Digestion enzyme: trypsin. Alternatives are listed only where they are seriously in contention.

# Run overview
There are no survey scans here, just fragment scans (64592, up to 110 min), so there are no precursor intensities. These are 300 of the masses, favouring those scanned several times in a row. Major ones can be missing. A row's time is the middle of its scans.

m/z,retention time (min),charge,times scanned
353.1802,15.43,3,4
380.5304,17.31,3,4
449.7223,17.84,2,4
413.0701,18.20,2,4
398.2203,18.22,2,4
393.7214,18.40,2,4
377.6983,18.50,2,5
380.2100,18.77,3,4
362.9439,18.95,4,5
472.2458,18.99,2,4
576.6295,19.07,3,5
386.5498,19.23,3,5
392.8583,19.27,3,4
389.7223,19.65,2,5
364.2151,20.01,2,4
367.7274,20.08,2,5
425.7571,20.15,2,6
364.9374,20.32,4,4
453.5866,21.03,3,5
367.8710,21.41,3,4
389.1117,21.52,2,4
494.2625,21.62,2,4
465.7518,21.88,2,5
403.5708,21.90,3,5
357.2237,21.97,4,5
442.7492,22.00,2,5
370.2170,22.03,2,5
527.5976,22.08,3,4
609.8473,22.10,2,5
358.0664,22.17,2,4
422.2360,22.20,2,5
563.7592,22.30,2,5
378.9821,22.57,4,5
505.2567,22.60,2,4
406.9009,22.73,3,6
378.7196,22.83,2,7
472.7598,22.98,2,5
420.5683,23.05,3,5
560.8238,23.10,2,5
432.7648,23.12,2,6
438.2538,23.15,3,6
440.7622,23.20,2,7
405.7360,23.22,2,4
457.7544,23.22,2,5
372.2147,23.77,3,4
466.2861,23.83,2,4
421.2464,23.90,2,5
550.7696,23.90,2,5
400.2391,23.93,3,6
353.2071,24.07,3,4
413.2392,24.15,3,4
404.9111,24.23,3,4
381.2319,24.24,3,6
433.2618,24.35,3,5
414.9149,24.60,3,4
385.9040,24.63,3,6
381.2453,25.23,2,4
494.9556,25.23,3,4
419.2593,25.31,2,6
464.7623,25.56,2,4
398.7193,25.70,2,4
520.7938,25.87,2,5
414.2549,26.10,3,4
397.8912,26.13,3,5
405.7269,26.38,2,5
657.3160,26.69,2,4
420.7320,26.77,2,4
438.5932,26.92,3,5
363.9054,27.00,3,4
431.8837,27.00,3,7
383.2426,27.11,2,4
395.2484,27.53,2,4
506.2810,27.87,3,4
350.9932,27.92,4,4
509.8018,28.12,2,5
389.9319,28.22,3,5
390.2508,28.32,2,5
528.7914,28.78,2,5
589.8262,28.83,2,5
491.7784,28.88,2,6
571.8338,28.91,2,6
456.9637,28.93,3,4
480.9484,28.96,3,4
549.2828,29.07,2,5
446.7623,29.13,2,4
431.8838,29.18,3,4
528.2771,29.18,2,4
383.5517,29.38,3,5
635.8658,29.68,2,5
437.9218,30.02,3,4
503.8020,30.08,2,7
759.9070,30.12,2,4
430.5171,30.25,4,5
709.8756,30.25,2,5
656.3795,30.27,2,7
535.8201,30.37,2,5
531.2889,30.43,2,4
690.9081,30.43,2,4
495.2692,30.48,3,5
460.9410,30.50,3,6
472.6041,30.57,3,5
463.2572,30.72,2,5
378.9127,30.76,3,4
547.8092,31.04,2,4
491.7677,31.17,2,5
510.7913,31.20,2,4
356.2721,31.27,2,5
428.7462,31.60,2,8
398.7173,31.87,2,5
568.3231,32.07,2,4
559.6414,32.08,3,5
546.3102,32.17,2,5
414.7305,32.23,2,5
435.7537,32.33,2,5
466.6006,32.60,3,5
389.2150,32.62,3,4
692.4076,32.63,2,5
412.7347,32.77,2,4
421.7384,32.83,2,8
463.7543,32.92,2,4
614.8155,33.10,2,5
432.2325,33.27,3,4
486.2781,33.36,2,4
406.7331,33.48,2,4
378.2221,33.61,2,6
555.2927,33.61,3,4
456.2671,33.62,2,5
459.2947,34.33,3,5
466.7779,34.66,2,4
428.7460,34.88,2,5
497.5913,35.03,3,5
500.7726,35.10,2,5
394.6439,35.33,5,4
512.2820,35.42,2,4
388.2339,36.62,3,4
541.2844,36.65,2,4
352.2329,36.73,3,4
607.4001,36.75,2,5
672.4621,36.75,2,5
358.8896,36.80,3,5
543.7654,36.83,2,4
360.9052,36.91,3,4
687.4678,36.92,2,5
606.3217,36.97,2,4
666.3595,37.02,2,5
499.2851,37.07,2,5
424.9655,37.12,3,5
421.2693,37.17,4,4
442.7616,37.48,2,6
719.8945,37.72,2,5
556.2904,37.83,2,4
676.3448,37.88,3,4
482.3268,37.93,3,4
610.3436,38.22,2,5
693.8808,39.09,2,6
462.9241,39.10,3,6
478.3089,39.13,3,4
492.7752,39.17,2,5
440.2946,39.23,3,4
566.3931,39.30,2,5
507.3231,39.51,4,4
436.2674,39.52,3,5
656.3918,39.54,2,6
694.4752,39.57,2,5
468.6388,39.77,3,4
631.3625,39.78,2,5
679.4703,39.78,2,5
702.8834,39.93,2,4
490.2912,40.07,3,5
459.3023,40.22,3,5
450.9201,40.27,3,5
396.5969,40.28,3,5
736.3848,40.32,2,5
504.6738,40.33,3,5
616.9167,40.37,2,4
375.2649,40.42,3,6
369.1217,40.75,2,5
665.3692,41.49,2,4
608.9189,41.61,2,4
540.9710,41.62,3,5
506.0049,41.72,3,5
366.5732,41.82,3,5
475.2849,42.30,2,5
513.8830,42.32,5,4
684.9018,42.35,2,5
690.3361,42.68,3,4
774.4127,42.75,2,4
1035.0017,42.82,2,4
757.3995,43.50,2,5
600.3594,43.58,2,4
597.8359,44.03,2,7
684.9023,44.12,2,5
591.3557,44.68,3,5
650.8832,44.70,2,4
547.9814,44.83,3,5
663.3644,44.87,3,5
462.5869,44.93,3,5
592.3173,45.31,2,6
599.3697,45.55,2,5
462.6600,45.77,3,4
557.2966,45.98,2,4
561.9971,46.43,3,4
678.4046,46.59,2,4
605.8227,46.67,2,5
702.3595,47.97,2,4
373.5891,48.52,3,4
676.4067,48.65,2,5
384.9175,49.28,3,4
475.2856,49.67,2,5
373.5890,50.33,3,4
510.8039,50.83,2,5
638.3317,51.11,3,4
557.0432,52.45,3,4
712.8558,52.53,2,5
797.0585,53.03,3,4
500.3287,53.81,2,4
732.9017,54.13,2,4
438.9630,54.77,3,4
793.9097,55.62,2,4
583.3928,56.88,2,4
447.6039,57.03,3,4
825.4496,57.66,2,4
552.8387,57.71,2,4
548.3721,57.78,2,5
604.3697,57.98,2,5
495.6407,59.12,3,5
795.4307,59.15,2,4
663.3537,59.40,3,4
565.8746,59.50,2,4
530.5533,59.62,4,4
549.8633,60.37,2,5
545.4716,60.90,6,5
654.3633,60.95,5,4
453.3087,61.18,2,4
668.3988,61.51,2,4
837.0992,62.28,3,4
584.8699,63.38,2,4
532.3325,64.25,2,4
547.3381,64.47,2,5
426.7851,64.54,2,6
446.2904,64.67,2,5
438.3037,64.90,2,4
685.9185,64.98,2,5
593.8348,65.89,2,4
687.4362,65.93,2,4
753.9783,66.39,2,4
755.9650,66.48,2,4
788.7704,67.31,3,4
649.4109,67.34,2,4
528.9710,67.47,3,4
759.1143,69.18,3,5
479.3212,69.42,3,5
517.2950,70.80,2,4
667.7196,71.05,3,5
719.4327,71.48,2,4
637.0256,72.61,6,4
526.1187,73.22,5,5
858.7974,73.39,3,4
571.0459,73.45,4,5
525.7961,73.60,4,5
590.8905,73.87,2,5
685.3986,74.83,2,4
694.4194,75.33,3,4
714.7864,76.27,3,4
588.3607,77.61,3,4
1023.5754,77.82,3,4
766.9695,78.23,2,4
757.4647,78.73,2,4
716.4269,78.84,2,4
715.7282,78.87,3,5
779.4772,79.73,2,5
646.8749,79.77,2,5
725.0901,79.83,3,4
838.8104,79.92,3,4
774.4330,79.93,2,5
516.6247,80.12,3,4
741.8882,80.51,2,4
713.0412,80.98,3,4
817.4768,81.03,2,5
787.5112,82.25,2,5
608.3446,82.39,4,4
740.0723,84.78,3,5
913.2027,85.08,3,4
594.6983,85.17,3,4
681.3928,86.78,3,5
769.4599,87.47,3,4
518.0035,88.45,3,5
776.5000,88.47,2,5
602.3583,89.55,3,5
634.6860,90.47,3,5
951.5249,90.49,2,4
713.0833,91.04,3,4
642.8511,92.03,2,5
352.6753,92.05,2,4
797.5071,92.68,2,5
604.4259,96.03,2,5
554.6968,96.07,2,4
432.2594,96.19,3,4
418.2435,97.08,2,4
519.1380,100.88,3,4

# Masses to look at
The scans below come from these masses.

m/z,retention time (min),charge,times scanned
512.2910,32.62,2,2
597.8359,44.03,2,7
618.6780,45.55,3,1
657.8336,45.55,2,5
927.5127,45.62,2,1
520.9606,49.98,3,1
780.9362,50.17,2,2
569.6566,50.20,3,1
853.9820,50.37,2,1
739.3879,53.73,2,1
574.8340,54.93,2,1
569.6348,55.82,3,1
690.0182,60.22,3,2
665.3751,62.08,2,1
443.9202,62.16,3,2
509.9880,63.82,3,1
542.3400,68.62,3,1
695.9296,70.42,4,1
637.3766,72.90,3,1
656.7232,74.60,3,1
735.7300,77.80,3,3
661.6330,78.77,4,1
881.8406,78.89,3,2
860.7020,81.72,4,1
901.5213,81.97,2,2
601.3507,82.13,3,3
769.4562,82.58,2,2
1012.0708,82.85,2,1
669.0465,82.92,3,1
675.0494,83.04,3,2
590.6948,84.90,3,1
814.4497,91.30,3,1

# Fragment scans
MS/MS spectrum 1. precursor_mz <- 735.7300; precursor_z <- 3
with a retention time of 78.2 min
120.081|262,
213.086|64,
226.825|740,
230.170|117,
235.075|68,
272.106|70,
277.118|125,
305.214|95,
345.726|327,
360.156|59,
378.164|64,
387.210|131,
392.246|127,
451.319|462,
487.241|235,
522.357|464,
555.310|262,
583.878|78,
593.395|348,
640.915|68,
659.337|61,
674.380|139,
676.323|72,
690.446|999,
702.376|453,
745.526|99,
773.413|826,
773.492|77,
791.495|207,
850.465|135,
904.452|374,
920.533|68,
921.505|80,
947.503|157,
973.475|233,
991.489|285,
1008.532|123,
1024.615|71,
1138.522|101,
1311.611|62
Labelled peaks: nothing assigned
Peptide call: no peptide assigned
Seems to contain ions of: [+304.2071]-SYFAMSM[+15.9949]FETPAAK[+304.2071]/3 at m/z 735.71, with y1 at 451.32 | y2 at 522.36 | b2 at 555.31 | y3 at 593.40 | y4 at 690.45 | b3 at 702.38 | b4 at 773.41 | y5 at 791.50 | b5 at 904.45 | y6 at 920.53 | b6 at 991.49 | b7 at 1138.52

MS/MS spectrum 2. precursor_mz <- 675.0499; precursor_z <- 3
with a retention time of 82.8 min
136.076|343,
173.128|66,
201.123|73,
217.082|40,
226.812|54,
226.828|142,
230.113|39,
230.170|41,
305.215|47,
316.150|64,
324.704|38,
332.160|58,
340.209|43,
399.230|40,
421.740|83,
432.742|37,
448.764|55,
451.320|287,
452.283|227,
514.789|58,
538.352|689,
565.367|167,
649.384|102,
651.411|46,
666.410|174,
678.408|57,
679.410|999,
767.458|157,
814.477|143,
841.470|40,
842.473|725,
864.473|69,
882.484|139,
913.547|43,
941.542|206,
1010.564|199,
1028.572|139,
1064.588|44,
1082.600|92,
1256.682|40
Labelled peaks: y1 +K[+304.2071] at 451.32 | y2 +S at 538.35 | y3 +Q at 666.41 | y4 +T at 767.46 | y5 +D at 882.48 | y7 +SL at 1082.60 | b1 +[+304.2071]-F at 452.28 | b2 +L at 565.37 | b3 +N at 679.41 | b4 +Y at 842.47 | b5 +V at 941.54 | b6 +S at 1028.57 | b8 +LD at 1256.68 | y3-NH3 at 649.38 | y3-H2O^2 at 324.70 | y5-H2O at 864.47 | y5-H2O^2 at 432.74 | y7-H2O at 1064.59 | b6-H2O at 1010.56 | a3 at 651.41 | a4 at 814.48 | a5 at 913.55 | internal-SL-CO at 173.13 | internal-SL at 201.12 | internal-DT at 217.08 | internal-TQ at 230.11 | internal-SLD at 316.15 | imm. Y at 136.08 | intact tag at 305.22
Peptide call: [+304.2071]-FLNYVSLDTQSK[+304.2071], 99%

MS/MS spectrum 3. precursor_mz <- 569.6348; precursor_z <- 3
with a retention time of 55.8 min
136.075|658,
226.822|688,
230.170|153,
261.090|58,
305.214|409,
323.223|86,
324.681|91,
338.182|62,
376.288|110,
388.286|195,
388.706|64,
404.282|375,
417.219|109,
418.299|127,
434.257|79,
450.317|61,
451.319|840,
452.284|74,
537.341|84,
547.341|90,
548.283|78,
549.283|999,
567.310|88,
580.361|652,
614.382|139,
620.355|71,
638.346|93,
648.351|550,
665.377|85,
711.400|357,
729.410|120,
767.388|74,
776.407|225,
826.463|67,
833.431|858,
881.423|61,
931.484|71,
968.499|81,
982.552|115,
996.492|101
Labelled peaks: y1 +K[+304.2071] at 451.32 | y2 +E at 580.36 | y3 +M at 711.40 | y5 +GY at 931.48 | b1 +[+304.2071]-E at 434.26 | b2 +D at 549.28 | b3 +V at 648.35 | b4 +Q at 776.41 | b5 +G at 833.43 | b6 +Y at 996.49 | a3 at 620.36 | a6 at 968.50 | internal-ME at 261.09 | imm. Y at 136.08 | intact tag at 305.21
Peptide call: [+304.2071]-EDVQGYMEK[+304.2071], 99%

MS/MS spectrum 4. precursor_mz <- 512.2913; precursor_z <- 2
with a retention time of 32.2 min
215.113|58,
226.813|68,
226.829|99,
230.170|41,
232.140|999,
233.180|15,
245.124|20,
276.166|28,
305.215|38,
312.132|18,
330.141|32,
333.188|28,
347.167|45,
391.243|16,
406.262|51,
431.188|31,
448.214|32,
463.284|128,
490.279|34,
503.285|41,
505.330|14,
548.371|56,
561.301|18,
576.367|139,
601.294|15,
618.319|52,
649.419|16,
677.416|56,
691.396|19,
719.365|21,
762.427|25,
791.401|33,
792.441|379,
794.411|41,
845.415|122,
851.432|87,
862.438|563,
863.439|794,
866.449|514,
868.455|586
Labelled peaks: y2 +GR at 232.14 | y3 +D at 347.17 | y4 +T at 448.21 | y5 +I at 561.30 | y6 +G at 618.32 | b1 +[+304.2071]-T at 406.26 | b2 +G at 463.28 | b3 +I at 576.37 | b4 +T at 677.42 | b5 +D at 792.44 | y2-NH3 at 215.11 | y3-NH3 at 330.14 | y4-NH3 at 431.19 | y6-NH3 at 601.29 | a3 at 548.37 | a4 at 649.42 | parent-H2O^2 at 503.29 | intact tag at 305.22
Peptide call: [+304.2071]-TGITDGR, 99%

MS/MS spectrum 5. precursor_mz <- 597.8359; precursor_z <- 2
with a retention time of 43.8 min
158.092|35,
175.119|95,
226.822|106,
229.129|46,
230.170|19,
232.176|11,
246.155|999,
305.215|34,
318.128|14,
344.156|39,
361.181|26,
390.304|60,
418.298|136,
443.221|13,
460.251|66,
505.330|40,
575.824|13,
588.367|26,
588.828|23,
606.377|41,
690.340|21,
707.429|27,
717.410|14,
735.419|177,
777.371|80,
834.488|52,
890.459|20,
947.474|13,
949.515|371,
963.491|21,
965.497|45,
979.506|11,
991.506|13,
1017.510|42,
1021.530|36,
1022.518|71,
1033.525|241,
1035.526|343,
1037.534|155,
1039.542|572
Labelled peaks: y1 +R at 175.12 | y2 +A at 246.16 | y3 +D at 361.18 | y4 +V at 460.25 | y6 +TE at 690.34 | y7 +S at 777.37 | b1 +[+304.2071]-I at 418.30 | b2 +S at 505.33 | b3 +T at 606.38 | b4 +E at 735.42 | b5 +V at 834.49 | b6 +D at 949.52 | y1-NH3 at 158.09 | y2-NH3 at 229.13 | y3-NH3 at 344.16 | y4-NH3 at 443.22 | b3-H2O at 588.37 | b4-H2O at 717.41 | a1 at 390.30 | a4 at 707.43 | parent-H2O^2 at 588.83 | internal-STE at 318.13 | intact tag at 305.22
Peptide call: [+304.2071]-ISTEVDAR, 99%

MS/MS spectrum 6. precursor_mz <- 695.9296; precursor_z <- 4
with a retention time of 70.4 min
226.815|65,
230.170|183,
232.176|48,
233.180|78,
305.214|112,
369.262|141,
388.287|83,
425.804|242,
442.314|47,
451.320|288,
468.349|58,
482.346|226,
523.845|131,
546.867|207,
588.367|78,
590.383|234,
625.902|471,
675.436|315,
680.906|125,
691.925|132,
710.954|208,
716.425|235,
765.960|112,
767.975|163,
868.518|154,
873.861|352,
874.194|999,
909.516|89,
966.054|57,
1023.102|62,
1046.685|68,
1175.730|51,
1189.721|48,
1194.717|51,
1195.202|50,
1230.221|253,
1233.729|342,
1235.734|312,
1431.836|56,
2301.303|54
Labelled peaks: y1 +K[+304.2071] at 451.32 | y2^2 +K[+304.2071] at 442.31 | y3 +Y at 1046.69 | y3^2 at 523.85 | y4 +E at 1175.73 | y4^2 at 588.37 | y6^2 +NA at 680.91 | y7 +A at 1431.84 | y7^2 at 716.43 | y8^2 +V at 765.96 | y11^2 +ESA at 909.52 | y12^2 +I at 966.05 | b1^2 +[+304.2071]-K[+304.2071] at 369.26 | b2^2 +L at 425.80 | b3^2 +I at 482.35 | b4^2 +E at 546.87 | b5^2 +S at 590.38 | b6^2 +A at 625.90 | b7^2 +V at 675.44 | b8^2 +A at 710.95 | b9^2 +N at 767.98 | intact tag at 305.21
Peptide call: [+304.2071]-K[+304.2071]LIESAVANAEYK[+304.2071]K[+304.2071], 99%

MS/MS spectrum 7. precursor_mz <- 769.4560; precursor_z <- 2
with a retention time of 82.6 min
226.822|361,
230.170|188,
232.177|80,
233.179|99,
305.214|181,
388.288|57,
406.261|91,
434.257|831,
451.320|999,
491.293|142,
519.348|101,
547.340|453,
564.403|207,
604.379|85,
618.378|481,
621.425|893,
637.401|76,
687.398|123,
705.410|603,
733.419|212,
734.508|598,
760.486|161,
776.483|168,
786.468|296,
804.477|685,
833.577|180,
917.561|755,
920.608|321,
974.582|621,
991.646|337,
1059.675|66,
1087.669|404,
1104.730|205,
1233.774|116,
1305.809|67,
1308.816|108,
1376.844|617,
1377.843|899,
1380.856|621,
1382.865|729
Labelled peaks: y1 +K[+304.2071] at 451.32 | y2 +W at 637.40 | b1 +[+304.2071]-W at 491.29 | b2 +L at 604.38 | b3 +E at 733.42 | intact tag at 305.21
Peptide call: [+304.2071]-WLEPAWK[+304.2071], 90%
Likely co-fragmented peptide: [+304.2071]-EIASVLGIK[+304.2071]/2 at m/z 769.49, with b2 at 547.34 | y2 at 564.40 | b3 at 618.38 | y3 at 621.43 | b4 at 705.41 | y4 at 734.51 | b5 at 804.48 | y5 at 833.58 | b6 at 917.56 | y6 at 920.61 | b7 at 974.58 | y7 at 991.65 | b8 at 1087.67 | y8 at 1104.73

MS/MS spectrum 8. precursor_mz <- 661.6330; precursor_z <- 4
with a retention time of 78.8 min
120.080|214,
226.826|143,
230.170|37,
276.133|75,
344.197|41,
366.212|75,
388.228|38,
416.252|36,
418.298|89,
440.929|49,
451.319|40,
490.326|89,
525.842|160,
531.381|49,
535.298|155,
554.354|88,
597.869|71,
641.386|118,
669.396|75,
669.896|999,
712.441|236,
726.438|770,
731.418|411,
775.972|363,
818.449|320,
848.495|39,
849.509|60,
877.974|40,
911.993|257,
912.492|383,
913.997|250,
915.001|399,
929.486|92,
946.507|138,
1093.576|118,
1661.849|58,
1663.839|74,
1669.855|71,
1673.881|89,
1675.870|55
Labelled peaks: y3 +VNR at 388.23 | y4 +F at 535.30 | y6 +PV at 731.42 | y6^2 at 366.21 | y7 +S at 818.45 | y8 +Q at 946.51 | y9 +F at 1093.58 | b3^2 +[+304.2071]-K[+304.2071]EL at 490.33 | b4^2 +A at 525.84 | b5^2 +G at 554.35 | b6^2 +S at 597.87 | b7^2 +S at 641.39 | b8^2 +G at 669.90 | b9^2 +L at 726.44 | b10^2 +V at 775.97 | b11^2 +F at 849.51 | y8-NH3 at 929.49 | internal-FQ at 276.13 | internal-PVF at 344.20 | imm. F at 120.08
Peptide call: [+304.2071]-K[+304.2071]ELAGSSGLVFQSPVFVNR, 99%

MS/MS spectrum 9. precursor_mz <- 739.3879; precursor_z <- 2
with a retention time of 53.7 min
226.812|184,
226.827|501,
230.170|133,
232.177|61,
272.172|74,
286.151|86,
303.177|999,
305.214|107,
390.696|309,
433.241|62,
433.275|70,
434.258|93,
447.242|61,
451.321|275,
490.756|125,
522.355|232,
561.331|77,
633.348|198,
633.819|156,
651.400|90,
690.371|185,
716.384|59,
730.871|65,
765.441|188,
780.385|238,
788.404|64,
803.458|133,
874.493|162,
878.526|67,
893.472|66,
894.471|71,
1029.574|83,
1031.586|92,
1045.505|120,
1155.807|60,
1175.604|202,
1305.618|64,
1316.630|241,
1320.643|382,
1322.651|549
Labelled peaks: y2 +QR at 303.18 | y6 at 788.40 | y9 +GAE at 1045.51 | b1 +[+304.2071]-Q at 433.28 | b3 +GA at 561.33 | b4 +E at 690.37 | b5 +L at 803.46 | b6 +A at 874.49 | b8 +WD at 1175.60 | y2-NH3 at 286.15 | parent-NH3^2 at 730.87 | intact tag at 305.21
Peptide call: [+304.2071]-QGAELAWDQR, 99%

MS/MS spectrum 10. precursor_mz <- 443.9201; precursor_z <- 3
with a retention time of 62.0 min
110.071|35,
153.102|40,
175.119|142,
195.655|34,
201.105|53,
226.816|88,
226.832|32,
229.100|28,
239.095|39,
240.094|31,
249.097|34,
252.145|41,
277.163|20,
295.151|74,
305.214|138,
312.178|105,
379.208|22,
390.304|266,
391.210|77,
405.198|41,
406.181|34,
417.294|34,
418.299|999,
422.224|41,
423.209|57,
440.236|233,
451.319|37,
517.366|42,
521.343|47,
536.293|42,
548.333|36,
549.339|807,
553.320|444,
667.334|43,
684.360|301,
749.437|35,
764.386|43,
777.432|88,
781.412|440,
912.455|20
Labelled peaks: y1 +R at 175.12 | y2 +H at 312.18 | y3 +Q at 440.24 | y4 +L at 553.32 | y4^2 at 277.16 | y5 +M at 684.36 | y6 +P at 781.41 | y6^2 at 391.21 | y7 +M at 912.46 | b1 +[+304.2071]-I at 418.30 | b2 +M at 549.34 | b4 +PM at 777.43 | y2-NH3 at 295.15 | y3-H2O at 422.22 | y3-NH3 at 423.21 | y4-NH3 at 536.29 | y5-NH3 at 667.33 | y6-NH3 at 764.39 | a1 at 390.30 | a2 at 521.34 | a4 at 749.44 | internal-MP-CO at 201.11 | internal-MP at 229.10 | internal-LQH at 379.21 | imm. H at 110.07 | intact tag at 305.21
Peptide call: [+304.2071]-IMPMLQHR, 99%

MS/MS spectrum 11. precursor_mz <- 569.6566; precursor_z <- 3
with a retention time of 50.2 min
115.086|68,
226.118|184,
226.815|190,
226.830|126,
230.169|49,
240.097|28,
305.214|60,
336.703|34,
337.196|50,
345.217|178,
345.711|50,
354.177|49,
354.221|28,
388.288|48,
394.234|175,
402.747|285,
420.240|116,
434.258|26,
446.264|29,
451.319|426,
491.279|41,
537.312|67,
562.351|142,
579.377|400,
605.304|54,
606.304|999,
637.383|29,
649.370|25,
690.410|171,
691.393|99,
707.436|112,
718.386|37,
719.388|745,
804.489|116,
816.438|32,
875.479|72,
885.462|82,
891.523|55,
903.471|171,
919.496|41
Labelled peaks: y1 +K[+304.2071] at 451.32 | y2 +Q at 579.38 | y3 +Q at 707.44 | y3^2 at 354.22 | y4 +P at 804.49 | y4^2 at 402.75 | y5 +S at 891.52 | y5^2 at 446.26 | b1 +[+304.2071]-D at 420.24 | b2 +A at 491.28 | b3 +D at 606.30 | b4 +L at 719.39 | b5 +P at 816.44 | b6 +S at 903.47 | y2-NH3 at 562.35 | y3-NH3 at 690.41 | y3-NH3^2 at 345.71 | y4-NH3^2 at 394.23 | b6-H2O at 885.46 | a4 at 691.39 | a6 at 875.48 | internal-PQ at 226.12 | internal-PQQ at 354.18 | intact tag at 305.21
Peptide call: [+304.2071]-DADLPSPQQK[+304.2071], 99%

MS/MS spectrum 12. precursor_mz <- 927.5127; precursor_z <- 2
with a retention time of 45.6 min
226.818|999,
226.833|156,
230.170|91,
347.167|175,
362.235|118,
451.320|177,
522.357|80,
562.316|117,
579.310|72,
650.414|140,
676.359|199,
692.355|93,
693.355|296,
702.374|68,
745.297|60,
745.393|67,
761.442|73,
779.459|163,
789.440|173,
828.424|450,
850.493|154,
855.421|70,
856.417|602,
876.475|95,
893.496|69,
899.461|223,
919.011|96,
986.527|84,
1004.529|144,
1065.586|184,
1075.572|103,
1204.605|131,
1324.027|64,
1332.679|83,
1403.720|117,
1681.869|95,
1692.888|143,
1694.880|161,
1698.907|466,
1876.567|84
Labelled peaks: y1 +K[+304.2071] at 451.32 | y2 +A at 522.36 | y3 +Q at 650.41 | y4 +E at 779.46 | y5 +A at 850.49 | y7 +SQ at 1065.59 | b1 +[+304.2071]-G at 362.24 | b3 +AE at 562.32 | b4 +N at 676.36 | b5 +I at 789.44 | b6 +S at 876.48 | b7 +Q at 1004.53 | b8 +A at 1075.57 | b9 +E at 1204.61 | b10 +Q at 1332.68 | b11 +A at 1403.72 | y4-H2O at 761.44 | y10-H2O^2 at 702.37 | b7-H2O at 986.53 | parent-NH3^2 at 919.01
Peptide call: [+304.2071]-GAENISQAEQAK[+304.2071], 99%

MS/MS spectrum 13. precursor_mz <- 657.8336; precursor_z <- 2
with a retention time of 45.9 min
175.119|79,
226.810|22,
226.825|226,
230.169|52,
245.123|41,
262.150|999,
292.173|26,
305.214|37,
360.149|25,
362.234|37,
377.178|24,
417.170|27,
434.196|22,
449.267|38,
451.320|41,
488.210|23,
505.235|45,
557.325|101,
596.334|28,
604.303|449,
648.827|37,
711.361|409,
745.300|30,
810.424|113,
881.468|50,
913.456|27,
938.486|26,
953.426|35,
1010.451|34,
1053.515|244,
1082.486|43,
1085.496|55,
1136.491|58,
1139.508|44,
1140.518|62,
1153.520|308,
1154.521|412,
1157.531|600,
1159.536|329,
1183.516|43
Labelled peaks: y1 +R at 175.12 | y2 +S at 262.15 | y3 +D at 377.18 | y4 +G at 434.20 | y5 +A at 505.24 | y6 +V at 604.30 | y9 +SFD at 953.43 | b1 +[+304.2071]-G at 362.23 | b2 +S at 449.27 | b3 +F at 596.33 | b4 +D at 711.36 | b5 +V at 810.42 | b6 +A at 881.47 | b7 +G at 938.49 | b8 +D at 1053.52 | y2-NH3 at 245.12 | y3-NH3 at 360.15 | y4-NH3 at 417.17 | y5-NH3 at 488.21 | parent-H2O^2 at 648.83 | intact tag at 305.21
Peptide call: [+304.2071]-GSFDVAGDSR, 99%

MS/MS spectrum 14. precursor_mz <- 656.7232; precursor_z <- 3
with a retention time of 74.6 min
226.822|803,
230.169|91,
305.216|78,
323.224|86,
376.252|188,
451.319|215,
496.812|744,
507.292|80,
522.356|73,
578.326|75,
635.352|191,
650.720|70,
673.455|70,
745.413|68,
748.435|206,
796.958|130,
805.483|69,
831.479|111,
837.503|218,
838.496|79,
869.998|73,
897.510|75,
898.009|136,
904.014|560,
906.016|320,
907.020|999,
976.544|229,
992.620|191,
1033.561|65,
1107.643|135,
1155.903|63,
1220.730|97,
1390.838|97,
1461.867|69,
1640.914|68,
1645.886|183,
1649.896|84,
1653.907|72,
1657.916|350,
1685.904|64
Labelled peaks: y6 at 992.62 | y6^2 at 496.81 | y7 +D at 1107.64 | y8 +I at 1220.73 | y10 +GL at 1390.84 | y11 +A at 1461.87 | y12^2 +M at 796.96 | b1 +[+304.2071]-A at 376.25 | b2 +M at 507.29 | b3 +A at 578.33 | b4 +G at 635.35 | b5 +L at 748.44 | b7 +ID at 976.54 | b8 +G at 1033.56 | y4-NH3 at 805.48 | parent-H2O^3 at 650.72 | intact tag at 305.22
Peptide call: [+304.2071]-AMAGLIDGISQK[+304.2071]R, 99%

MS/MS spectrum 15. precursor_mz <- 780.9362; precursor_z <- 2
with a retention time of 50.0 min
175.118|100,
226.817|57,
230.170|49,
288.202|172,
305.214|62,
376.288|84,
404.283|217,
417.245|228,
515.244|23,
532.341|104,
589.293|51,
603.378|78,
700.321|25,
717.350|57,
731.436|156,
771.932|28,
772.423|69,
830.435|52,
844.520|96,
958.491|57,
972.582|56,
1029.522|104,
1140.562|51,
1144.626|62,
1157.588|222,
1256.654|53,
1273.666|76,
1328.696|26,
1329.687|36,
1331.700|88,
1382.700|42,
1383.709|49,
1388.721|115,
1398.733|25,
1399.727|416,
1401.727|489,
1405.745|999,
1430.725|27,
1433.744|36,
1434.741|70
Labelled peaks: y1 +R at 175.12 | y2 +I at 288.20 | y3 +E at 417.25 | y5 +GD at 589.29 | y6 +Q at 717.35 | y7 +I at 830.44 | y8 +Q at 958.49 | y9 +A at 1029.52 | y10 +Q at 1157.59 | b1 +[+304.2071]-V at 404.28 | b2 +Q at 532.34 | b3 +A at 603.38 | b4 +Q at 731.44 | b5 +I at 844.52 | b6 +Q at 972.58 | b8 +GD at 1144.63 | b9 +E at 1273.67 | y4-NH3 at 515.24 | y6-NH3 at 700.32 | y10-NH3 at 1140.56 | a1 at 376.29 | parent-H2O^2 at 771.93 | parent-NH3^2 at 772.42 | intact tag at 305.21
Peptide call: [+304.2071]-VQAQIQGDEIR, 99%

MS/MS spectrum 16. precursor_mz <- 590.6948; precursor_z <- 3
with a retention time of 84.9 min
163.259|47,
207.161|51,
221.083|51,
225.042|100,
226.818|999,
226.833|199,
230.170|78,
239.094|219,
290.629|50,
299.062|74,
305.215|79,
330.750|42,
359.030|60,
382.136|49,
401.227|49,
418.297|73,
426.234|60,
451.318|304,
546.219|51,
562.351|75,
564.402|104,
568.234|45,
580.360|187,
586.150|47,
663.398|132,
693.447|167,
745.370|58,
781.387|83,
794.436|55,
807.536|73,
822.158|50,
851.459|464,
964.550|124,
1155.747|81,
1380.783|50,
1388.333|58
Labelled peaks: y1 +K[+304.2071] at 451.32 | y2 +E at 580.36 | y3 +L at 693.45 | b1 +[+304.2071]-I at 418.30 | b3 +SG at 562.35 | b4 +T at 663.40 | b5 +M at 794.44 | b6 +G at 851.46 | b7 +I at 964.55 | intact tag at 305.22
Peptide call: [+304.2071]-ISGTMGILLEK[+304.2071], 99%

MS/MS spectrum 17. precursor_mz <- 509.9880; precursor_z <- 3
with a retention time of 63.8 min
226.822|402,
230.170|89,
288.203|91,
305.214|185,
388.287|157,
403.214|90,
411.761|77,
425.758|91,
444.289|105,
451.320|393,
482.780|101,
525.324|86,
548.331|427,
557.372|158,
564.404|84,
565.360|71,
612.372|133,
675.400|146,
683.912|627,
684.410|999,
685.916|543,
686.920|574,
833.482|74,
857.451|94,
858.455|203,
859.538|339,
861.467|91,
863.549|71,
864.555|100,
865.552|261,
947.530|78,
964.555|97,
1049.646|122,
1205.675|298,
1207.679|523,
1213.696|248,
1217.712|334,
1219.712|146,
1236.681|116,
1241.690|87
Labelled peaks: y1 +K[+304.2071] at 451.32 | y2 +L at 564.40 | b4^2 at 425.76 | b5 +N at 964.56 | b5^2 at 482.78 | y6-H2O^2 at 525.32 | b2-NH3 at 557.37 | b4-NH3 at 833.48 | b5-NH3 at 947.53 | intact tag at 305.21
Peptide call: [+304.2071]-RLFENLK[+304.2071], 60%

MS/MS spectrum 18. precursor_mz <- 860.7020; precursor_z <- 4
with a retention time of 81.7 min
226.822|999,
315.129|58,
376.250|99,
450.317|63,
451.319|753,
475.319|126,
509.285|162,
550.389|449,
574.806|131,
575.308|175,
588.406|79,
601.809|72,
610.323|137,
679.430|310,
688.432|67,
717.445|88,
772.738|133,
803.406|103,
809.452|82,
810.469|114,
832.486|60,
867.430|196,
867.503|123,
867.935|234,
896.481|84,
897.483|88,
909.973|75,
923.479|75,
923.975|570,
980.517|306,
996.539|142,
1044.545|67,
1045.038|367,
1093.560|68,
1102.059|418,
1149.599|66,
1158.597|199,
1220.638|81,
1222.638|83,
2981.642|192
Labelled peaks: y1 +K[+304.2071] at 451.32 | y2 +V at 550.39 | y3 +E at 679.43 | y4 +M at 810.47 | y6 +EG at 996.54 | b1 +[+304.2071]-A at 376.25 | b2 +V at 475.32 | b3 +I at 588.41 | b4 +E at 717.45 | b12^2 at 803.41 | b13^2 +Q at 867.43 | b14^2 +L at 923.98 | b15^2 +L at 980.52 | b16^2 +E at 1045.04 | b17^2 +N at 1102.06 | b18^2 +L at 1158.60 | b19^2 +Q at 1222.64 | b18-H2O^2 at 1149.60 | internal-QEG at 315.13 | b13^2 iso1 at 867.94
Peptide call: [+304.2071]-AVIESENSAERDQLLENLQEGMEVK[+304.2071], 99%

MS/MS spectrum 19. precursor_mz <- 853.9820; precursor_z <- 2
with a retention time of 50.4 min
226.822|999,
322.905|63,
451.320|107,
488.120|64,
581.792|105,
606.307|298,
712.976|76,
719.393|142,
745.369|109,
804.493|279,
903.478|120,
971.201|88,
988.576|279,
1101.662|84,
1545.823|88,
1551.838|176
Same neutral mass as scan 11, in a different charge state and at about the same time. Recurring here: that scan's b3, b4, b6, y1 and y4.
Labelled peaks: y1 +K[+304.2071] at 451.32 | y4 +PQQ at 804.49 | y6 +PS at 988.58 | y7 +L at 1101.66 | b3 +[+304.2071]-DAD at 606.31 | b4 +L at 719.39 | b6 +PS at 903.48
Peptide call: [+304.2071]-DADLPSPQQK[+304.2071], 90%

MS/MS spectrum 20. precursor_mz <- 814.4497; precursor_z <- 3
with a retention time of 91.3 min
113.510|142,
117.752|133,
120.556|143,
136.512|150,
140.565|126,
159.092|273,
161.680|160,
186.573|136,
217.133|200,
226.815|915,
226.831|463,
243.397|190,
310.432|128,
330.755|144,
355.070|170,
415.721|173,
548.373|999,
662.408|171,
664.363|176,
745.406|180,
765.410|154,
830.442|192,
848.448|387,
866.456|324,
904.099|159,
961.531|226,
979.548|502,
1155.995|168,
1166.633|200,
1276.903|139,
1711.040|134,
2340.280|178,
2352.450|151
Labelled peaks: y2 +PK[+304.2071] at 548.37 | y3 +N at 662.41 | b3 +[+304.2071]-EVM at 664.36 | b4 +T at 765.41 | b5 +T at 866.46 | b6 +L at 979.55 | y11-NH3^2 at 830.44 | b5-H2O at 848.45 | b6-H2O at 961.53 | imm. W at 159.09
Peptide call: [+304.2071]-EVMTTLWPFLEQNPK[+304.2071], 90%

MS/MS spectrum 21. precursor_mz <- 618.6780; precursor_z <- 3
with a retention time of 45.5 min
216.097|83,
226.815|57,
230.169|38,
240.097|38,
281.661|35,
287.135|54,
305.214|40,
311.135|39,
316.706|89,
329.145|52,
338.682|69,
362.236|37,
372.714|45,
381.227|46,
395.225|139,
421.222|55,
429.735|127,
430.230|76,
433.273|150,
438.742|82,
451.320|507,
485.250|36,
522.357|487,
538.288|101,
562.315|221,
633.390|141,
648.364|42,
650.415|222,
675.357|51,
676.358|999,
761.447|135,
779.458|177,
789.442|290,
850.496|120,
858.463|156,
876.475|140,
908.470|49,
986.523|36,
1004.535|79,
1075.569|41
The same neutral mass as scan 12, in a different charge state and at about the same time. The peaks in common include that scan's b6, b7, b8, y1, y2, y3, y4 and y5.
Labelled peaks: y1 +K[+304.2071] at 451.32 | y2 +A at 522.36 | y3 +Q at 650.42 | y4 +E at 779.46 | y5 +A at 850.50 | b1 +[+304.2071]-G at 362.24 | b2 +A at 433.27 | b3 +E at 562.32 | b4 +N at 676.36 | b5 +I at 789.44 | b6 +S at 876.48 | b7 +Q at 1004.54 | b8 +A at 1075.57 | y3-NH3 at 633.39 | y4-H2O at 761.45 | y4-H2O^2 at 381.23 | b6-H2O at 858.46 | b7-H2O at 986.52 | a4 at 648.36 | internal-SQ at 216.10 | internal-SQA at 287.14 | internal-QAE-H2O at 311.14 | internal-QAE at 329.15 | intact tag at 305.21
Peptide call: [+304.2071]-GAENISQAEQAK[+304.2071], 99%

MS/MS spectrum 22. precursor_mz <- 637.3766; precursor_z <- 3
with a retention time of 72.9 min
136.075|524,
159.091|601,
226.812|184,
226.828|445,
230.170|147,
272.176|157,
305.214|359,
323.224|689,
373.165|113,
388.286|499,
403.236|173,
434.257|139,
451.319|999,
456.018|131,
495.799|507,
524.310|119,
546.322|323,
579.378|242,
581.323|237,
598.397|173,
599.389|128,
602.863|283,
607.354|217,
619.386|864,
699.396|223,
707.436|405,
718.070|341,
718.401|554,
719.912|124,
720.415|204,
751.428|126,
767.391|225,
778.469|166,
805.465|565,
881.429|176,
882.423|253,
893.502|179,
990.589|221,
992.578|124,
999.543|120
Labelled peaks: y1 +K[+304.2071] at 451.32 | y2 +Q at 579.38 | y4 +AG at 707.44 | y5 +A at 778.47 | y6 +D at 893.50 | y7 +V at 992.58 | b2 +K[+304.2071]W at 619.39 | b3 +W at 805.47 | b3^2 at 403.24 | imm. W at 159.09 | intact tag at 305.21
Peptide call: K[+304.2071]WWIVDAAGQK[+304.2071], 90%

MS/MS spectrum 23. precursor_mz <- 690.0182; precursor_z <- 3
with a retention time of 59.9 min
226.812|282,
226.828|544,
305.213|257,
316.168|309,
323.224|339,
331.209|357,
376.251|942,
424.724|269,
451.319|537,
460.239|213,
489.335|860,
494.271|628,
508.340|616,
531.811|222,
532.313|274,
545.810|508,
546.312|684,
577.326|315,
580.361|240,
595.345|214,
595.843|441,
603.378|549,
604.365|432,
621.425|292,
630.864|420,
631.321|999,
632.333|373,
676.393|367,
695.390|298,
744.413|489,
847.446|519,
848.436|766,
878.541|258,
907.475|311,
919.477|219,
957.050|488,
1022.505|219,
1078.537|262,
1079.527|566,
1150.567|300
Labelled peaks: y3 +GVR at 331.21 | y4 +Y at 494.27 | y5^2 +H at 316.17 | y6 +I at 744.41 | y7 +Y at 907.48 | y8 +N[+0.9840] at 1022.51 | y9 +G at 1079.53 | y10 +A at 1150.57 | b1 +[+304.2071]-A at 376.25 | b2 +I at 489.34 | b3 +N at 603.38 | b5 +ED at 847.45 | intact tag at 305.21
Peptide call: [+304.2071]-AINEDAAGN[+0.9840]YIHYGVR, 50%; alternatively [+304.2071]-AIN[+0.9840]EDAAGNYIHYGVR, 45%

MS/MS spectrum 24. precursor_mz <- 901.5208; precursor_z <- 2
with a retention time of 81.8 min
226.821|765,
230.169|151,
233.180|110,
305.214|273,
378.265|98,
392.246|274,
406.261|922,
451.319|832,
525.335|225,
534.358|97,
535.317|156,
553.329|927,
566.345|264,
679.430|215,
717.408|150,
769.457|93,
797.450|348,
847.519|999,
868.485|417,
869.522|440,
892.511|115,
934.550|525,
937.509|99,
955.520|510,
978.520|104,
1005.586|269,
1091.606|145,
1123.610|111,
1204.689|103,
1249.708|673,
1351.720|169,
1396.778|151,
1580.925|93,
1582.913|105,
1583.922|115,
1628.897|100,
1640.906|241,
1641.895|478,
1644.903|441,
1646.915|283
Labelled peaks: y1 +K[+304.2071] at 451.32 | y2 +D at 566.35 | y3 +L at 679.43 | y5 +PA at 847.52 | y6 +S at 934.55 | y7 +A at 1005.59 | y9 +PF at 1249.71 | y10 +F at 1396.78 | b1 +[+304.2071]-T at 406.26 | b2 +F at 553.33 | b4 +PF at 797.45 | b5 +A at 868.49 | b6 +S at 955.52 | b8 +PA at 1123.61 | b10 +LD at 1351.72 | b2-H2O at 535.32 | b6-H2O at 937.51 | a1 at 378.27 | a2 at 525.34 | a4 at 769.46 | parent-H2O^2 at 892.51 | intact tag at 305.21
Peptide call: [+304.2071]-TFPFASPALDK[+304.2071], 99%

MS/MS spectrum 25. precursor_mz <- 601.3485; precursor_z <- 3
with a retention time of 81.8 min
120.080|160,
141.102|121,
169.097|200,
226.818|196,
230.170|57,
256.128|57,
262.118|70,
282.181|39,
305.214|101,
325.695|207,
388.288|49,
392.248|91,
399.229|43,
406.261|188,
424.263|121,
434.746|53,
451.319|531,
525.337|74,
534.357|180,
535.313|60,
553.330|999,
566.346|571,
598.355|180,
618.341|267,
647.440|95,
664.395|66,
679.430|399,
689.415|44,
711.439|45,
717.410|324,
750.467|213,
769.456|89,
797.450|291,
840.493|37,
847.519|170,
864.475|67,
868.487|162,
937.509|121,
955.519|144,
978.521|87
Same neutral mass as scan 24, at another charge and at about the same time. Shared peaks include scan 24's b2, b4, b5, b6, y1, y2, y3 and y5.
Labelled peaks: y1 +K[+304.2071] at 451.32 | y2 +D at 566.35 | y3 +L at 679.43 | y4 +A at 750.47 | y5 +P at 847.52 | y5^2 at 424.26 | b1 +[+304.2071]-T at 406.26 | b2 +F at 553.33 | b4 +PF at 797.45 | b5 +A at 868.49 | b6 +S at 955.52 | b2-H2O at 535.31 | b6-H2O at 937.51 | a2 at 525.34 | a4 at 769.46 | a5 at 840.49 | internal-PA-CO at 141.10 | internal-PA at 169.10 | internal-ASP at 256.13 | internal-PAL at 282.18 | imm. F at 120.08 | intact tag at 305.21
Peptide call: [+304.2071]-TFPFASPALDK[+304.2071], 99%

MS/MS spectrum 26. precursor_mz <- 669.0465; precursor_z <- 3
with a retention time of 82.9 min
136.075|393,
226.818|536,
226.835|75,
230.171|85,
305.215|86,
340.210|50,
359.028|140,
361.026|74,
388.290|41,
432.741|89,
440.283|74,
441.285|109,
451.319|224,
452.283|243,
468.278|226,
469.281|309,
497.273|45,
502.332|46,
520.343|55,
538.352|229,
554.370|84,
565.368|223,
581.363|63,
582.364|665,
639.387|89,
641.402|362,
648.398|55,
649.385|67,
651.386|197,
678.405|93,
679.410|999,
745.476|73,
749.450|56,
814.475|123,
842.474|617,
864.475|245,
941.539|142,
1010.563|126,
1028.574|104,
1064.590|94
Relative to scan 2, the neutral mass is about 18.01 Da lighter. Recurring here: scan 2's b1, b2, b3, b4, b5, b6, y1 and y2. Shifted by that mass: that scan's y4 to 749.45, y5 to 864.48, y7 to 1064.59.
Labelled peaks: y1 +K[+304.2071] at 451.32 | y2 +S at 538.35 | y4 +T[-18.0106]Q at 749.45 | y5 +D at 864.48 | y5^2 at 432.74 | y7 +SL at 1064.59 | b1 +[+304.2071]-F at 452.28 | b2 +L at 565.37 | b3 +N at 679.41 | b4 +Y at 842.47 | b5 +V at 941.54 | b6 +S at 1028.57 | y2-H2O at 520.34 | y3-H2O at 648.40 | y3-NH3 at 649.39 | b6-H2O at 1010.56 | a4 at 814.48 | imm. Y at 136.08 | intact tag at 305.22
Peptide call: [+304.2071]-FLNYVSLDT[-18.0106]QSK[+304.2071], 75%; alternatively [+304.2071]-FLNYVSLD[-18.0106]TQSK[+304.2071], 10%

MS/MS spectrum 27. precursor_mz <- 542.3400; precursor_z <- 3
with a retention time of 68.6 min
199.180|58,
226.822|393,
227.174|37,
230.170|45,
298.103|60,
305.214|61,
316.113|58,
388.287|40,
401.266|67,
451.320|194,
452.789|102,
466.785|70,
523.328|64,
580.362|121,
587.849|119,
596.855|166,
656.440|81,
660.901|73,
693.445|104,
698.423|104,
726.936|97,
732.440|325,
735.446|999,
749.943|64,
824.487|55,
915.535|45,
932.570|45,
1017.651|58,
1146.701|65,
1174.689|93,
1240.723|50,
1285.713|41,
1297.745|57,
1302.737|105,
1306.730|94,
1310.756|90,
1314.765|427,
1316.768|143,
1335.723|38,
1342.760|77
Labelled peaks: y1 +K[+304.2071] at 451.32 | y2 +E at 580.36 | y3 +L at 693.45 | y4 +M at 824.49 | b4^2 at 401.27 | b5 +M at 932.57 | b5^2 at 466.79 | b6^2 +L at 523.33 | b7 +E at 1174.69 | b7^2 at 587.85 | b3-NH3 at 656.44 | b5-NH3 at 915.54 | a7 at 1146.70 | intact tag at 305.21
Peptide call: [+304.2071]-RVLQMLEK[+304.2071], 99%

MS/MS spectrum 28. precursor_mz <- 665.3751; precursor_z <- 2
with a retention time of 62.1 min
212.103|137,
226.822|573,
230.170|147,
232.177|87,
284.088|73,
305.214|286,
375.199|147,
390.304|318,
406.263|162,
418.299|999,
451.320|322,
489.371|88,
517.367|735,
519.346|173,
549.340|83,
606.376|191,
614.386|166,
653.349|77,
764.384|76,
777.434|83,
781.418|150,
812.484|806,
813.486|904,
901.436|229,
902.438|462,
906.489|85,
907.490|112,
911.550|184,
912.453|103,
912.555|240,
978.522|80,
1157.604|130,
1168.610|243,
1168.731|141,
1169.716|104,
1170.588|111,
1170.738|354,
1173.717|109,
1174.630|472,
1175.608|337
Same neutral mass as scan 10, in a different charge state and at about the same time. Recurring here: scan 10's b1, b2, b4, y6 and y7.
Labelled peaks: y6 at 781.42 | y7 +M at 912.45 | b1 +[+304.2071]-I at 418.30 | b2 +M at 549.34 | b4 +PM at 777.43 | y6-NH3 at 764.38 | a1 at 390.30 | intact tag at 305.21
Peptide call: [+304.2071]-IMPMLQHR, 90%
Likely co-fragmented peptide: [+304.2071]-TISGQDALPNISDAER/3 at m/z 664.35, with y3 at 375.20 | b2 at 519.35 | b3 at 606.38 | y8 at 901.44 | b6 at 906.49

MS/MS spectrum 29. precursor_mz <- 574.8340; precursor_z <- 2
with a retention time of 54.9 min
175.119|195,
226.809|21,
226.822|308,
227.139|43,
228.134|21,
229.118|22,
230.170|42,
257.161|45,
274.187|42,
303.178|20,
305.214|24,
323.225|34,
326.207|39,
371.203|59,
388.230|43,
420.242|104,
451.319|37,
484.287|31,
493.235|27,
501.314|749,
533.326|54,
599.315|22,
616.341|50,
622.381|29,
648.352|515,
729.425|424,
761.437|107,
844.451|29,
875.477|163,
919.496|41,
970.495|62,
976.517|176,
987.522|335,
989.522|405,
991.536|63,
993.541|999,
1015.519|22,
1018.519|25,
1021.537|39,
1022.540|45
Labelled peaks: y1 +R at 175.12 | y2 +V at 274.19 | y3 +N at 388.23 | y4 +I at 501.31 | y5 +D at 616.34 | y6 +I at 729.43 | b1 +[+304.2071]-D at 420.24 | b2 +I at 533.33 | b3 +D at 648.35 | b4 +I at 761.44 | b5 +N at 875.48 | y2-NH3 at 257.16 | y3-NH3 at 371.20 | y4-NH3 at 484.29 | y5-NH3 at 599.32 | internal-IN at 228.13 | internal-ID at 229.12 | intact tag at 305.21
Peptide call: [+304.2071]-DIDINVR, 99%

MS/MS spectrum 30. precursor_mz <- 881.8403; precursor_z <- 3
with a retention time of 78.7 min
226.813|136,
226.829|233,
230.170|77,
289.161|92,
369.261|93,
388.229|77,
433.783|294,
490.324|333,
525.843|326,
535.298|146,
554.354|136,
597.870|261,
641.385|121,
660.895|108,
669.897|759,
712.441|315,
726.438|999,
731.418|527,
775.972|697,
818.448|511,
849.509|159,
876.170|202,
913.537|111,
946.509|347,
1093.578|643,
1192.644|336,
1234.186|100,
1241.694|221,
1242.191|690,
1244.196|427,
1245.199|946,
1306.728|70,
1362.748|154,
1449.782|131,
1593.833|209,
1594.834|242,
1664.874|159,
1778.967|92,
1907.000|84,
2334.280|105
The same neutral mass as scan 8, at another charge and at about the same time. Recurring here: scan 8's b10^2, b11^2, y3, y4, y6, y7, y8 and y9.
Labelled peaks: y2 +NR at 289.16 | y3 +V at 388.23 | y4 +F at 535.30 | y6 +PV at 731.42 | y7 +S at 818.45 | y8 +Q at 946.51 | y9 +F at 1093.58 | y10 +V at 1192.64 | y12 +GL at 1362.75 | y13 +S at 1449.78 | y15 +GS at 1593.83 | y16 +A at 1664.87 | y18 +EL at 1907.00 | b1^2 +[+304.2071]-K[+304.2071] at 369.26 | b2^2 +E at 433.78 | b3^2 +L at 490.32 | b4^2 +A at 525.84 | b5^2 +G at 554.35 | b6^2 +S at 597.87 | b7^2 +S at 641.39 | b8^2 +G at 669.90 | b9^2 +L at 726.44 | b10^2 +V at 775.97 | b11^2 +F at 849.51 | b12^2 +Q at 913.54 | b8-H2O^2 at 660.90 | parent-NH3^3 at 876.17 | y15 iso1 at 1594.83
Peptide call: [+304.2071]-K[+304.2071]ELAGSSGLVFQSPVFVNR, 99%

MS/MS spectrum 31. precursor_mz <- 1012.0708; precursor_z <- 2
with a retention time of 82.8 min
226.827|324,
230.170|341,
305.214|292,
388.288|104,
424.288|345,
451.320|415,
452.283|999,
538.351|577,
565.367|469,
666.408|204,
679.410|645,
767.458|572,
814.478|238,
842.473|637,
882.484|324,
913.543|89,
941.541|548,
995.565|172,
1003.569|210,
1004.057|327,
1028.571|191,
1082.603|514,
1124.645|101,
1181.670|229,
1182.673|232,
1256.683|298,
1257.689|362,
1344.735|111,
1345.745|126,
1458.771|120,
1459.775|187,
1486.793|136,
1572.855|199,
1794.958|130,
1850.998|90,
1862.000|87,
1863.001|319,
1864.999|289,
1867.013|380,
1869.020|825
Same neutral mass as scan 2, at another charge and at about the same time. Shared peaks include scan 2's b6, b8, y1, y2, y3, y4, y5 and y7.
Labelled peaks: y1 +K[+304.2071] at 451.32 | y2 +S at 538.35 | y3 +Q at 666.41 | y4 +T at 767.46 | y5 +D at 882.48 | y6 +L at 995.57 | y7 +S at 1082.60 | y8 +V at 1181.67 | y9 +Y at 1344.74 | y10 +N at 1458.77 | b1 +[+304.2071]-F at 452.28 | b2 +L at 565.37 | b3 +N at 679.41 | b4 +Y at 842.47 | b5 +V at 941.54 | b6 +S at 1028.57 | b8 +LD at 1256.68 | a1 at 424.29 | a4 at 814.48 | a5 at 913.54 | intact tag at 305.21 | y8 iso1 at 1182.67 | b8 iso1 at 1257.69 | y9 iso1 at 1345.75 | y10 iso1 at 1459.78
Peptide call: [+304.2071]-FLNYVSLDTQSK[+304.2071], 99%

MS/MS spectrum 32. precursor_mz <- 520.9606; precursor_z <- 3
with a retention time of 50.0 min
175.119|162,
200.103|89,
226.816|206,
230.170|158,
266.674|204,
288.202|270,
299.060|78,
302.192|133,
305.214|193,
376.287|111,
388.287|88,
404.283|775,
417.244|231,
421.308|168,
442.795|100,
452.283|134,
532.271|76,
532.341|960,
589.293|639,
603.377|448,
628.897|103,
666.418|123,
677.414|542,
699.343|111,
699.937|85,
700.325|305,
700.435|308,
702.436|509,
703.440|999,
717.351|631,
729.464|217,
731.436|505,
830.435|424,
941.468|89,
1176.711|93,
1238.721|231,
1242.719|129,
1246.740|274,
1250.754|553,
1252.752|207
The same neutral mass as scan 15, at another charge and at about the same time. Recurring here: scan 15's b3, b4, y1, y2, y3, y5, y6 and y7.
Labelled peaks: y1 +R at 175.12 | y2 +I at 288.20 | y3 +E at 417.24 | y4 +D at 532.27 | y5 +G at 589.29 | y6 +Q at 717.35 | y7 +I at 830.44 | b1 +[+304.2071]-V at 404.28 | b2 +Q at 532.34 | b3 +A at 603.38 | b4 +Q at 731.44 | y6-H2O at 699.34 | y6-NH3 at 700.33 | y8-NH3 at 941.47 | a1 at 376.29 | a4 at 703.44 | internal-QA at 200.10 | intact tag at 305.21
Peptide call: [+304.2071]-VQAQIQGDEIR, 99%

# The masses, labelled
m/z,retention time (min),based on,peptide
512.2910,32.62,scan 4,[+304.2071]-TGITDGR
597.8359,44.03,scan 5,[+304.2071]-ISTEVDAR
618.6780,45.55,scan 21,[+304.2071]-GAENISQAEQAK[+304.2071]
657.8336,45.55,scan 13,[+304.2071]-GSFDVAGDSR
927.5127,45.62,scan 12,[+304.2071]-GAENISQAEQAK[+304.2071]
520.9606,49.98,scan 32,[+304.2071]-VQAQIQGDEIR
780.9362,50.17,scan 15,[+304.2071]-VQAQIQGDEIR
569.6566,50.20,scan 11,[+304.2071]-DADLPSPQQK[+304.2071]
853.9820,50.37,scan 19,[+304.2071]-DADLPSPQQK[+304.2071]
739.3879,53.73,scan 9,[+304.2071]-QGAELAWDQR
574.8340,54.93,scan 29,[+304.2071]-DIDINVR
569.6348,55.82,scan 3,[+304.2071]-EDVQGYMEK[+304.2071]
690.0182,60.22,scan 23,[+304.2071]-AINEDAAGN[+0.9840]YIHYGVR (site uncertain)
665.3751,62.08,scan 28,[+304.2071]-IMPMLQHR
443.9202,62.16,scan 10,[+304.2071]-IMPMLQHR
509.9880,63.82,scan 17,[+304.2071]-RLFENLK[+304.2071] (uncertain)
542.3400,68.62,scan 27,[+304.2071]-RVLQMLEK[+304.2071]
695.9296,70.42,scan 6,[+304.2071]-K[+304.2071]LIESAVANAEYK[+304.2071]K[+304.2071]
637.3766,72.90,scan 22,K[+304.2071]WWIVDAAGQK[+304.2071]
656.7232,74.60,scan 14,[+304.2071]-AMAGLIDGISQK[+304.2071]R
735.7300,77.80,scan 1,no label
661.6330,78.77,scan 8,[+304.2071]-K[+304.2071]ELAGSSGLVFQSPVFVNR
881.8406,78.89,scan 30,[+304.2071]-K[+304.2071]ELAGSSGLVFQSPVFVNR
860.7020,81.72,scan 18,[+304.2071]-AVIESENSAERDQLLENLQEGMEVK[+304.2071]
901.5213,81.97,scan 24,[+304.2071]-TFPFASPALDK[+304.2071]
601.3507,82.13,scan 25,[+304.2071]-TFPFASPALDK[+304.2071]
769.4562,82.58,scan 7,[+304.2071]-WLEPAWK[+304.2071]
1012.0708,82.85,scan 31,[+304.2071]-FLNYVSLDTQSK[+304.2071]
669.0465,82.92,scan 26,[+304.2071]-FLNYVSLDT[-18.0106]QSK[+304.2071] (site uncertain)
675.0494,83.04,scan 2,[+304.2071]-FLNYVSLDTQSK[+304.2071]
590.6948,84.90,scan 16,[+304.2071]-ISGTMGILLEK[+304.2071]
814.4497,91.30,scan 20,[+304.2071]-EVMTTLWPFLEQNPK[+304.2071]